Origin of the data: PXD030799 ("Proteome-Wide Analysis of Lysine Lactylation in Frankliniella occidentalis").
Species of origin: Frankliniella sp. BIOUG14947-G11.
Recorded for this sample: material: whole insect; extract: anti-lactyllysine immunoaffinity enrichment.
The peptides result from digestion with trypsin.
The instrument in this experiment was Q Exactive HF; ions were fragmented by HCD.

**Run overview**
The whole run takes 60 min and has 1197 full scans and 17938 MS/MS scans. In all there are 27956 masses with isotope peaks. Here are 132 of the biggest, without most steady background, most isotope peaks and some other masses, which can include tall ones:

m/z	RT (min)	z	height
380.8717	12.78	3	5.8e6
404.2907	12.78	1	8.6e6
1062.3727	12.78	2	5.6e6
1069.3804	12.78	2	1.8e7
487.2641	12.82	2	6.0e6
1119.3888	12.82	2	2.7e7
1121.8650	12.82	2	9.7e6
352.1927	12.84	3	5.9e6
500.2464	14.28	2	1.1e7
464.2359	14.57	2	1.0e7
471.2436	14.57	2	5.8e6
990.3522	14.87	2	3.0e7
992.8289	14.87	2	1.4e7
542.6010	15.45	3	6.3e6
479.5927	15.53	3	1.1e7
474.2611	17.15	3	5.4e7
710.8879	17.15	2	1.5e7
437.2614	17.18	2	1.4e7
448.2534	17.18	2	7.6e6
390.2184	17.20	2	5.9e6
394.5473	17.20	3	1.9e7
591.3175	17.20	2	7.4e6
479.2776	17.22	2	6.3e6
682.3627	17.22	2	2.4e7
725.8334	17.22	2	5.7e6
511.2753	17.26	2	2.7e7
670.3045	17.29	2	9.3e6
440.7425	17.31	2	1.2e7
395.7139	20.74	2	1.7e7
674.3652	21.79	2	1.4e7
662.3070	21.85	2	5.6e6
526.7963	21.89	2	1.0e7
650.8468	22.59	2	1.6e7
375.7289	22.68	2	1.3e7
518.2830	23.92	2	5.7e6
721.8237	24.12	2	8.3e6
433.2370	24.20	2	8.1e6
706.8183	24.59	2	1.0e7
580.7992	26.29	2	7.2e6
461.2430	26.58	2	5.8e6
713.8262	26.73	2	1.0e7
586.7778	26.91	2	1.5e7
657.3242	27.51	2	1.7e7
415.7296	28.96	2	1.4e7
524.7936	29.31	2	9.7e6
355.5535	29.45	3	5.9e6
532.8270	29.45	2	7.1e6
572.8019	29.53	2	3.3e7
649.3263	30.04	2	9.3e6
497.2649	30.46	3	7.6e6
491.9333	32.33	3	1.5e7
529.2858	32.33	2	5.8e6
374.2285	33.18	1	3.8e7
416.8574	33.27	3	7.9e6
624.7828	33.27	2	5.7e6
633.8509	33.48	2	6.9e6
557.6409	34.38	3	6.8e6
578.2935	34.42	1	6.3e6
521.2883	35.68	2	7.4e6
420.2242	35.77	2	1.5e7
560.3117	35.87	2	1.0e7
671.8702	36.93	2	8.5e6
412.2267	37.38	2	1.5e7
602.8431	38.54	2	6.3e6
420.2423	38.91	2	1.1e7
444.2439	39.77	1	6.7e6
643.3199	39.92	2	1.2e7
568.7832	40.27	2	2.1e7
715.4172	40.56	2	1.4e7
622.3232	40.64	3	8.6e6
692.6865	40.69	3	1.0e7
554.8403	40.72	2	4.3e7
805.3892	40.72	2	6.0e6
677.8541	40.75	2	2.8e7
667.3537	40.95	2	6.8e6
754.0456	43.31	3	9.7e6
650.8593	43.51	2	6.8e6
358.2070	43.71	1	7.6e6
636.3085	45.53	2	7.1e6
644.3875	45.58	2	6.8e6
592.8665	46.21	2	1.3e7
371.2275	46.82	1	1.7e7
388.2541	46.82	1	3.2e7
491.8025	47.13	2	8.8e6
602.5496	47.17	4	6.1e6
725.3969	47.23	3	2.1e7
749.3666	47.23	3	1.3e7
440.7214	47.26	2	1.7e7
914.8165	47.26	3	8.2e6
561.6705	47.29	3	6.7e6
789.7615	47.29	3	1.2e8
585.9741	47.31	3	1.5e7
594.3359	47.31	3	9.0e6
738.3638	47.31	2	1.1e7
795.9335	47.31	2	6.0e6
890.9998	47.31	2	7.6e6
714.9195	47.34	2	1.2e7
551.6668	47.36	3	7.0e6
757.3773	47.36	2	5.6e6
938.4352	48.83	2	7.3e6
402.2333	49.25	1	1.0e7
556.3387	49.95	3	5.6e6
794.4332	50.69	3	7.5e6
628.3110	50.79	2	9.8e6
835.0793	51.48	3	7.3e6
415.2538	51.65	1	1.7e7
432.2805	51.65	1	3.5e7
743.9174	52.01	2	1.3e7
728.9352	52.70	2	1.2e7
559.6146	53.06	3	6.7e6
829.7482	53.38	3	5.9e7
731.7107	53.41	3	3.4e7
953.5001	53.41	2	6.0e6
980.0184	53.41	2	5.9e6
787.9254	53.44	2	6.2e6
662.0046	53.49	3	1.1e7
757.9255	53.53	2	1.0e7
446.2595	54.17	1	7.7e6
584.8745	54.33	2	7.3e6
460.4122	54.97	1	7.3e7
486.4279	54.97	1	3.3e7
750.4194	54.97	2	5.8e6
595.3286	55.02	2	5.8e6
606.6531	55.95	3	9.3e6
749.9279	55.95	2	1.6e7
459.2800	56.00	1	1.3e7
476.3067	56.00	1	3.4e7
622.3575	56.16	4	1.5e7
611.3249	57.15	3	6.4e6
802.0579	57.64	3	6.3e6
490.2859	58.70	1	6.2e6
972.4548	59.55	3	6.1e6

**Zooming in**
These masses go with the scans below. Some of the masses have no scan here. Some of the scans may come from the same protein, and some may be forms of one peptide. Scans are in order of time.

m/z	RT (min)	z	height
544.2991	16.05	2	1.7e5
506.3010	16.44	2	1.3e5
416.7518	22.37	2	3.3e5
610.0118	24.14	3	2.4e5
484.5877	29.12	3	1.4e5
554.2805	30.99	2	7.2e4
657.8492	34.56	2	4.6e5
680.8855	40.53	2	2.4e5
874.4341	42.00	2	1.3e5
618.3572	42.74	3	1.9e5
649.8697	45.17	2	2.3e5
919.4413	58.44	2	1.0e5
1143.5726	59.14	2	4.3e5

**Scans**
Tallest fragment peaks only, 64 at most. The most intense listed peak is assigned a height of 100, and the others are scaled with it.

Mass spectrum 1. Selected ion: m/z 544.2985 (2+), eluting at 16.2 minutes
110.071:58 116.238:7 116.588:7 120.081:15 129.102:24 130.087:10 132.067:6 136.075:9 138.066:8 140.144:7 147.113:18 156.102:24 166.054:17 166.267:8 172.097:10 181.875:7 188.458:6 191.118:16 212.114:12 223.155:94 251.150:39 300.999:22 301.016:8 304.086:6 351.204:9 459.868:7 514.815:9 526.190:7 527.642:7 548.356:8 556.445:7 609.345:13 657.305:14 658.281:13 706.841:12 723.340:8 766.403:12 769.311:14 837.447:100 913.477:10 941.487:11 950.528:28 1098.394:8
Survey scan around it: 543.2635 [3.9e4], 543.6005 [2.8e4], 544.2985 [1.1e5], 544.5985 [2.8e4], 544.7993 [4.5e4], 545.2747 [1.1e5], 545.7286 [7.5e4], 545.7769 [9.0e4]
Assigned peaks: 110.07 imm(H); 120.08 imm(F); 129.10 y1-H2O+; 130.09 y1-NH3+; 147.11 y1+; 223.16 a2+; 251.15 b2+; 351.20 y3+; 609.35 b5+; 766.40 y6+; 837.45 y7+; 941.49 b8+; 950.53 y8+
Best match: HIASK(+72.02)QGFK
Posterior probability: 0.90
Protein: Uncharacterized protein LOC113204128 isoform X1 (LOC113204128, A0A9C6WWD7, Frankliniella occidentalis)

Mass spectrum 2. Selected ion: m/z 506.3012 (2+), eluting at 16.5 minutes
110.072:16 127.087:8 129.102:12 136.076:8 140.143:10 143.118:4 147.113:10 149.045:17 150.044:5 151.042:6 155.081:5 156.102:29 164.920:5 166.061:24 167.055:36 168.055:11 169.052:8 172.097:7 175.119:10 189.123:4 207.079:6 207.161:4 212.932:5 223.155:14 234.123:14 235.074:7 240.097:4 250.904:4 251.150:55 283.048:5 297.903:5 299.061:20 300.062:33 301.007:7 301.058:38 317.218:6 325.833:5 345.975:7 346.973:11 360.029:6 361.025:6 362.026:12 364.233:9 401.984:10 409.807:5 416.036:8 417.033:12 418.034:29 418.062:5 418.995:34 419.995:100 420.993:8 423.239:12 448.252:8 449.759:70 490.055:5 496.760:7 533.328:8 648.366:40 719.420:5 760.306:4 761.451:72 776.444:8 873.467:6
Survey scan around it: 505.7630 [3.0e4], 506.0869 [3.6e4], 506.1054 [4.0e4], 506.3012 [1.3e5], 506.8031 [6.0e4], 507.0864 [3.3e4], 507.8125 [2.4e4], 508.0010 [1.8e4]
Assigned peaks: 110.07 imm(H); 175.12 y1+; 223.16 a2+; 251.15 b2+; 364.23 b3+; 448.25 y4+; 449.76 y7++; 648.37 y5+; 761.45 y6+
Best match: IHIK(+72.02)ATTR
Posterior probability: 0.90
Protein: Neuroglian isoform X1 (LOC113202221, A0A6J1RZX4, Frankliniella occidentalis)

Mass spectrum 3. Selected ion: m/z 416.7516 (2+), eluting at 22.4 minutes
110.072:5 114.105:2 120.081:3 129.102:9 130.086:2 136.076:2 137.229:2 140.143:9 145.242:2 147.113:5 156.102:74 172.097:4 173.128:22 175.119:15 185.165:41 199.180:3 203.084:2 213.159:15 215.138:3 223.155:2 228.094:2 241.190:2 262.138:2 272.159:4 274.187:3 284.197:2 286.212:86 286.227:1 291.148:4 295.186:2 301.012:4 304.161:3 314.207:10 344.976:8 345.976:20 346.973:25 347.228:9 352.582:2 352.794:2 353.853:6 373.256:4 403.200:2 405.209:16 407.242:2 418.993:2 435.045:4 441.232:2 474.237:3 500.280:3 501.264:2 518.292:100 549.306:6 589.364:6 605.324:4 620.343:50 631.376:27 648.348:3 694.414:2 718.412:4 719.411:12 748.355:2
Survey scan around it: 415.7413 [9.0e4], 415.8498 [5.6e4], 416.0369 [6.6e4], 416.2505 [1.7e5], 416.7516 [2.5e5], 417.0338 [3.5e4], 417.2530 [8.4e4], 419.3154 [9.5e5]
Assigned peaks: 129.10 y1-H2O+; 130.09 y1-NH3+; 147.11 y1+; 185.17 a2+; 213.16 b2+; 284.20 b3+; 347.23 y2+; 403.20 int MAK(+72.02); 474.24 int AMAK(+72.02); 549.31 y4+; 620.34 y5+; 719.41 y6+
Best match: IVAMAK(+72.02)K
Posterior probability: 0.90
Protein: Aldo-keto reductase family 1 member B1 (LOC113211961, A0A6J1SZR3, Frankliniella occidentalis)

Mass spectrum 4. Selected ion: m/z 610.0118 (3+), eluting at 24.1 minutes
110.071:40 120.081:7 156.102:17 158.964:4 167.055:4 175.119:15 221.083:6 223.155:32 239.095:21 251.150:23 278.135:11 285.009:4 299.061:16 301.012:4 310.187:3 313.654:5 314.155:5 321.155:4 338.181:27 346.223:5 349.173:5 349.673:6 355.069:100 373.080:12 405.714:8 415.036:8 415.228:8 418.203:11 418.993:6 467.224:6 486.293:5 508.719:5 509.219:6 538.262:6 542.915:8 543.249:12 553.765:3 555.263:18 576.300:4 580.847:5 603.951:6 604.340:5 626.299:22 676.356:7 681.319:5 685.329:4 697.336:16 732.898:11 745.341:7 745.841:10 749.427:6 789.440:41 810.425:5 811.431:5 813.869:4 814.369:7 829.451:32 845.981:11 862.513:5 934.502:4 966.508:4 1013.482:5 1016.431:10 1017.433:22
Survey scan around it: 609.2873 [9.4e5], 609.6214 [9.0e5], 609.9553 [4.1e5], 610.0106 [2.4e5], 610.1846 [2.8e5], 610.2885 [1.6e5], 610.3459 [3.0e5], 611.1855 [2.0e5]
Assigned peaks: 110.07 imm(H); 175.12 y1+; 223.16 a2+; 251.15 b2+; 346.22 b3-H2O+; 415.23 y7++; 576.30 y10++; 604.34 y5+; 676.36 y11++; 732.90 y12++; 789.44 y13++; 829.45 y7+; 845.98 y14++; 862.51 b7+; 966.51 y8+
Best match: HIIIK(+72.02)NAHPQSQITR
Posterior probability: 0.85
Next best: another sequence or form 0.15
Protein: Actin-interacting protein 1 (LOC113207814, A0A6J1SLX2, Frankliniella occidentalis)

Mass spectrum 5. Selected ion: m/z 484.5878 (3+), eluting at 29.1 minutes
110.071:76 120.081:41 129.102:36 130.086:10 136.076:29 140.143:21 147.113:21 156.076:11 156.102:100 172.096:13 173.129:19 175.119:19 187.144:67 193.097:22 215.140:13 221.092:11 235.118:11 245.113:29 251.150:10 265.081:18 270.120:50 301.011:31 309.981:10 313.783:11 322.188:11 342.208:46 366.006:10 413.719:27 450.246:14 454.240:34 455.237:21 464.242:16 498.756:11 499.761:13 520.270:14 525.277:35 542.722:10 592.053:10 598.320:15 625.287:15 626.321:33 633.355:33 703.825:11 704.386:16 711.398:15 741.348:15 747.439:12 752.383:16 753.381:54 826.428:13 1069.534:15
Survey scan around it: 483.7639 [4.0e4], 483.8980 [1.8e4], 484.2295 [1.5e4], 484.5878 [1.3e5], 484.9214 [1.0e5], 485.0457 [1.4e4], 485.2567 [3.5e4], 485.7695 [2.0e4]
Assigned peaks: 110.07 imm(H); 270.12 y2+; 322.19 int ALH; 413.72 b7++; 454.24 y4+; 455.24 b8-H2O++; 464.24 b8++; 499.76 b9++; 525.28 y5+; 598.32 b5+; 626.32 y6+; 711.40 b6+; 741.35 y7+; 826.43 b7+; 1069.53 b10+
Best match: KDK(+72.02)PGLDTAALHN
Posterior probability: 0.75
Next best: K(+72.02)DKPGLDTAALHN 0.10; another sequence or form 0.15
The doubt is over which residue is modified.
Protein: Succinate dehydrogenase [ubiquinone] iron-sulfur subunit, mitochondrial (LOC113202062, A0A6J1RSM6, Frankliniella occidentalis)

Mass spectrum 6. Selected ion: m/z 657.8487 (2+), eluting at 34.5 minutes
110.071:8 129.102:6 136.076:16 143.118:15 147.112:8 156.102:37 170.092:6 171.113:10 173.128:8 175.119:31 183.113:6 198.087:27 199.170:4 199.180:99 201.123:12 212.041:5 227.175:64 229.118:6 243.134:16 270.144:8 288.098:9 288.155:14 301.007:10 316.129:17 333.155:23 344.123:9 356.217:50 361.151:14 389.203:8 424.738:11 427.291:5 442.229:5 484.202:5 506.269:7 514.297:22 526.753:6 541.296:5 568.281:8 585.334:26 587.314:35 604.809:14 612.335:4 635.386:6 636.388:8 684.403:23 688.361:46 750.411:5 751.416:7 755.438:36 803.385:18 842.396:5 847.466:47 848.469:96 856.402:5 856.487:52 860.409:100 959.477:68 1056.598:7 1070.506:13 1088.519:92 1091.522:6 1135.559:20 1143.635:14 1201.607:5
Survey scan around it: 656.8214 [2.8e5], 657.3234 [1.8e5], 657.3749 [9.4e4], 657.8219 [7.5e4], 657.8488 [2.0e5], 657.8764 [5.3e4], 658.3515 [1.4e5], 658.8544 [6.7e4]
Assigned peaks: 175.12 y1+; 199.18 a2+; 201.12 int EV-CO; 227.18 b2+; 229.12 int EV; 243.13 int IE; 356.22 b3+; 587.31 y4+; 688.36 y5+; 803.39 y6+; 842.40 y7-H2O+; 860.41 y7+; 959.48 y8+; 1070.51 y9-H2O+; 1088.52 y9+; 1201.61 y10+
Best match: IIEVGDTPK(+72.02)DR
Posterior probability: 0.90
Protein: Protein transport protein Sec61 subunit alpha (LOC113208908, A0A6J1SMG9, Frankliniella occidentalis)

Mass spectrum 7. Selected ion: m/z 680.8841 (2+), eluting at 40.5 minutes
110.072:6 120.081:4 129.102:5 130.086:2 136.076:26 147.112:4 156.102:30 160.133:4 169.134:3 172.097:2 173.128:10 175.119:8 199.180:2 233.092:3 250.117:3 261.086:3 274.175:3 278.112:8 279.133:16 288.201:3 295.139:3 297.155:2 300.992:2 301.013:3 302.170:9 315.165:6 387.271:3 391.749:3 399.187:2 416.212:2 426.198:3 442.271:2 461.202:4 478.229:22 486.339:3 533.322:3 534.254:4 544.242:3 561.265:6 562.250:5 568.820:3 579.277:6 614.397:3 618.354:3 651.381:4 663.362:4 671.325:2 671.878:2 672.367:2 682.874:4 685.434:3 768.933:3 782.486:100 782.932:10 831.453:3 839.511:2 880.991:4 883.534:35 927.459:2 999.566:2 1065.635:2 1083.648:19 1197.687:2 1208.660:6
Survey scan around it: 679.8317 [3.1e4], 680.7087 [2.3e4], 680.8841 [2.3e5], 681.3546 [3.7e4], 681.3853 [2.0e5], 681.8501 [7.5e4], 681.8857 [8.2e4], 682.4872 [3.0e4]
Assigned peaks: 136.08 imm(Y); 175.12 y1+; 250.12 a2+; 261.09 b2-NH3+; 274.18 int K(+72.02)T-CO; 278.11 b2+; 288.20 y2+; 297.16 int PAQ; 302.17 int K(+72.02)T; 315.17 int NK(+72.02); 387.27 y3+; 391.75 y7++; 416.21 int NK(+72.02)T; 442.27 y8++; 461.20 b3-NH3+; 478.23 b3+; 486.34 y4+; 533.32 y9-H2O++; 561.27 b4-H2O+; 562.25 b4-NH3+; 579.28 b4+; 614.40 y5+; 671.88 prec-H2O++; 672.37 prec-NH3++; 685.43 y6+; 782.49 y7+; 883.53 y8+; 1065.64 y9-H2O+; 1083.65 y9+; 1197.69 y10+
Best match: YNK(+72.02)TPAQVVLR
Posterior probability: 0.90
Protein: Aldo-keto reductase family 1 member B1 (LOC113211961, A0A6J1SZR3, Frankliniella occidentalis)

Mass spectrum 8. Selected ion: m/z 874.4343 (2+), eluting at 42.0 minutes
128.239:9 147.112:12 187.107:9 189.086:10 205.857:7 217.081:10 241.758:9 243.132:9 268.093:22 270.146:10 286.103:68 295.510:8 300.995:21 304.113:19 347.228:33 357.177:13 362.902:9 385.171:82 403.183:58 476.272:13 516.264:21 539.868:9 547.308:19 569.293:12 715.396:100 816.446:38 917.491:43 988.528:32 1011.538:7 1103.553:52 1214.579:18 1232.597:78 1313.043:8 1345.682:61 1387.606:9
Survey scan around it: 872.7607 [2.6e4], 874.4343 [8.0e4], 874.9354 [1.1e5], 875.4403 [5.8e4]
Assigned peaks: 147.11 y1+; 187.11 int SV; 189.09 a2+; 217.08 b2+; 243.13 int IE; 270.15 int TPA; 286.10 b3-H2O+; 304.11 b3+; 347.23 y2+; 385.17 b4-H2O+; 403.18 b4+; 476.27 y3+; 516.26 b5+; 547.31 y4+; 569.29 int PAAEK(+72.02); 715.40 y6+; 816.45 y7+; 917.49 y8+; 988.53 y9+; 1103.55 y10+; 1214.58 y11-H2O+; 1232.60 y11+; 1345.68 y12+
Best match: DTSVIEDATTPAAEK(+72.02)K
Posterior probability: 0.90
Protein: NADH dehydrogenase [ubiquinone] iron-sulfur protein 3, mitochondrial (LOC113208611, A0A6J1SL36, Frankliniella occidentalis)

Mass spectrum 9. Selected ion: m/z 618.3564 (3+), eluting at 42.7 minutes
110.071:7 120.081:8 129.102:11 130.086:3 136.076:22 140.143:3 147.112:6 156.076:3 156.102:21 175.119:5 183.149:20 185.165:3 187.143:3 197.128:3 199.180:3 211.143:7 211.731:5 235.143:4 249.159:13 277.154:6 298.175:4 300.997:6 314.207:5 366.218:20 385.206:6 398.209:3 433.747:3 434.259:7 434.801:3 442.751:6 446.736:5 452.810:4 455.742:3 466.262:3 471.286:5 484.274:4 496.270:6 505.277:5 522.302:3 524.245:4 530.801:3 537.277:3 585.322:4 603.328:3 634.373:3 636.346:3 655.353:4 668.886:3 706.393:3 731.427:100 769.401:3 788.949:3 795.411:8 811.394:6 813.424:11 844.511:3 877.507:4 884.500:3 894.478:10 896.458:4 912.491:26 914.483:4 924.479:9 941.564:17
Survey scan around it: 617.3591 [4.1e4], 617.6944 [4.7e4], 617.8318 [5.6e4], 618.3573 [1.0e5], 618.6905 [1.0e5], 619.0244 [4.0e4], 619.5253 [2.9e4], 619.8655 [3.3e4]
Assigned peaks: 110.07 imm(H); 129.10 y1-H2O+; 130.09 y1-NH3+; 136.08 imm(Y); 147.11 y1+; 183.15 int PI-CO; 197.13 int VP; 211.14 int PI; 249.16 a2+; 277.15 b2+; 298.18 int PK(+72.02); 366.22 y6++; 385.21 int PK(+72.02)S; 398.21 b7-H2O++; 434.26 y4+; 471.29 y8++; 484.27 int PK(+72.02)SV; 496.27 b9-H2O++; 505.28 b9++; 585.32 int PK(+72.02)SVT; 634.37 y5+; 655.35 b5+; 731.43 y6+; 788.95 y14++; 795.41 b7-H2O+; 813.42 b7+; 844.51 y7+; 884.50 a8+; 894.48 b8-H2O+; 912.49 b8+; 941.56 y8+
Best match: YLIQHGTVPIPK(+72.02)SVTK
Posterior probability: 0.90
Protein: Aldo-keto reductase family 1 member B1 (LOC113211961, A0A6J1SZR3, Frankliniella occidentalis)

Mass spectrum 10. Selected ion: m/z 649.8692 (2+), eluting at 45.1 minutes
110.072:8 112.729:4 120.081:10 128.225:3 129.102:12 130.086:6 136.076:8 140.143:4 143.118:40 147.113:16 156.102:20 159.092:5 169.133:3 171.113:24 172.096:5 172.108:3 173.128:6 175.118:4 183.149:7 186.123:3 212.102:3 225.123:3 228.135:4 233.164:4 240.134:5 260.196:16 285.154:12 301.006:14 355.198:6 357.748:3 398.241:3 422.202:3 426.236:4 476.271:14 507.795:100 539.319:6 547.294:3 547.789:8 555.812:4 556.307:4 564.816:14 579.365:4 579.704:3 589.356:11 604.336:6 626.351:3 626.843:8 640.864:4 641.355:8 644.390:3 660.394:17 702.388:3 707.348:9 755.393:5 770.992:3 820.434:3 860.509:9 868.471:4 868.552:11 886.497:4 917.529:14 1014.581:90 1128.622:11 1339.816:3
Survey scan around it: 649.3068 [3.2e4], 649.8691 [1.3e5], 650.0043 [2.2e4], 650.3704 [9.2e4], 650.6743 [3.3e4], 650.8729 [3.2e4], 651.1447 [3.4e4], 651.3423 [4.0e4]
Assigned peaks: 129.10 y1-H2O+; 130.09 y1-NH3+; 143.12 a2+; 147.11 y1+; 171.11 b2+; 212.10 int NP; 228.14 int LN; 260.20 y2+; 285.15 b3+; 355.20 int PGK(+72.02); 422.20 b5-NH3+; 426.24 int PGK(+72.02)A; 476.27 y4+; 507.80 y9++; 539.32 int PGK(+72.02)AI; 555.81 y10-H2O++; 556.31 y10-NH3++; 564.82 y10++; 589.36 y5+; 626.35 int PGK(+72.02)AIS; 640.86 prec-H2O++; 641.36 prec-NH3++; 660.39 y6+; 860.51 y7+; 917.53 y8+; 1014.58 y9+; 1128.62 y10+
Best match: GLNPGK(+72.02)AISEIK
Posterior probability: 0.90
Protein: Succinate dehydrogenase [ubiquinone] iron-sulfur subunit, mitochondrial (LOC113202062, A0A6J1RSM6, Frankliniella occidentalis)

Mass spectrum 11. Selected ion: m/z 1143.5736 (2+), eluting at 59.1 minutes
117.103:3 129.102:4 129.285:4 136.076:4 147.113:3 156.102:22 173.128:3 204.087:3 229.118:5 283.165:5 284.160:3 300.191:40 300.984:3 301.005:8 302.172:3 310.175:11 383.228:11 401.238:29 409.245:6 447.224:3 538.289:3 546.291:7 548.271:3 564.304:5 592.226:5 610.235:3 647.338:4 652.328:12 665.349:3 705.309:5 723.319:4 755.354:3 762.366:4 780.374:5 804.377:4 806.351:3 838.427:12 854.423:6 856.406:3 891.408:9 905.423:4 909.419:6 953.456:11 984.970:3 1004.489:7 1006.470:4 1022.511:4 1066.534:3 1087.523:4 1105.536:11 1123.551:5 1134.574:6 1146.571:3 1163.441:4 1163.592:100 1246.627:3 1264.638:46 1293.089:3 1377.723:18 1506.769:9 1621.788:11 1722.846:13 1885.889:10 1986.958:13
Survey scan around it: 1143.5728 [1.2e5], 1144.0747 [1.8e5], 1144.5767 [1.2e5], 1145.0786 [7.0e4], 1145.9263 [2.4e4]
Assigned peaks: 129.10 y1-H2O+; 136.08 imm(Y); 147.11 y1+; 229.12 int ID; 283.17 b2-NH3+; 284.16 int K(+72.02)T-H2O; 300.19 b2+; 302.17 int K(+72.02)T; 310.18 y2+; 383.23 b3-H2O+; 401.24 b3+; 409.25 y3+; 538.29 y4+; 546.29 b4-H2O+; 564.30 b4+; 647.34 b5-H2O+; 652.33 y5+; 665.35 b5+; 762.37 b6-H2O+; 780.37 b6+; 838.43 y7+; 891.41 b7-H2O+; 909.42 b7+; 953.46 y8+; 984.97 y17-H2O++; 1004.49 b8-H2O+; 1022.51 b8+; 1066.53 y9+; 1105.54 b9-H2O+; 1123.55 b9+; 1134.57 prec-H2O++; 1146.57 y10-NH3+; 1163.59 y10+; 1246.63 y11-H2O+; 1264.64 y11+; 1377.72 y12+; 1506.77 y13+; 1621.79 y14+; 1722.85 y15+; 1885.89 y16+; 1986.96 y17+
Best match: VK(+72.02)TYTDELTPIDSVNEVYK
Posterior probability: 0.90
Protein: NADH dehydrogenase [ubiquinone] iron-sulfur protein 3, mitochondrial (LOC113208611, A0A6J1SL36, Frankliniella occidentalis)

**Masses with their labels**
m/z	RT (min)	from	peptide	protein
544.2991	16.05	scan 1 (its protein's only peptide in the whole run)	HIASK(+72.02)QGFK	Uncharacterized protein LOC113204128 isoform X1 (A0A9C6WWD7) (rests on one peptide)
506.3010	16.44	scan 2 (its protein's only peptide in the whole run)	IHIK(+72.02)ATTR	Neuroglian isoform X1 (A0A6J1RZX4) (rests on one peptide)
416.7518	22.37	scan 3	IVAMAK(+72.02)K	Aldo-keto reductase family 1 member B1 (A0A6J1SZR3)
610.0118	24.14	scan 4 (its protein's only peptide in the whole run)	HIIIK(+72.02)NAHPQSQITR	Actin-interacting protein 1 (A0A6J1SLX2) (rests on one peptide)
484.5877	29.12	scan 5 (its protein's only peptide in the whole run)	KDK(+72.02)PGLDTAALHN (site uncertain)	Succinate dehydrogenase [ubiquinone] iron-sulfur subunit, mitochondrial (A0A6J1RSM6) (rests on one peptide)
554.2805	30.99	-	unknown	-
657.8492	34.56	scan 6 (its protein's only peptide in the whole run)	IIEVGDTPK(+72.02)DR	Protein transport protein Sec61 subunit alpha (A0A6J1SMG9) (rests on one peptide)
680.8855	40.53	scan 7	YNK(+72.02)TPAQVVLR	Aldo-keto reductase family 1 member B1 (A0A6J1SZR3)
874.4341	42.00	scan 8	DTSVIEDATTPAAEK(+72.02)K	NADH dehydrogenase [ubiquinone] iron-sulfur protein 3, mitochondrial (A0A6J1SL36)
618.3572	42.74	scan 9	YLIQHGTVPIPK(+72.02)SVTK	Aldo-keto reductase family 1 member B1 (A0A6J1SZR3)
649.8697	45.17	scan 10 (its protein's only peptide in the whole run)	GLNPGK(+72.02)AISEIK	Succinate dehydrogenase [ubiquinone] iron-sulfur subunit, mitochondrial (A0A6J1RSM6) (rests on one peptide)
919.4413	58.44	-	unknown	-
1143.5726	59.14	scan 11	VK(+72.02)TYTDELTPIDSVNEVYK	NADH dehydrogenase [ubiquinone] iron-sulfur protein 3, mitochondrial (A0A6J1SL36)

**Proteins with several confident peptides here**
- Scans 3, 7 and 9: 3 peptides of Aldo-keto reductase family 1 member B1 (LOC113211961, A0A6J1SZR3, Frankliniella occidentalis). These scans cover residues 235-268 of its 317 residues.
- Scans 5 and 10: 2 peptides of Succinate dehydrogenase [ubiquinone] iron-sulfur subunit, mitochondrial (LOC113202062, A0A6J1RSM6, Frankliniella occidentalis). These scans cover residues 247-258 and 267-279 of its 279 residues.
- Scans 8 and 11: 2 peptides of NADH dehydrogenase [ubiquinone] iron-sulfur protein 3, mitochondrial (LOC113208611, A0A6J1SL36, Frankliniella occidentalis). These scans cover residues 148-166 and 252-267 of its 267 residues.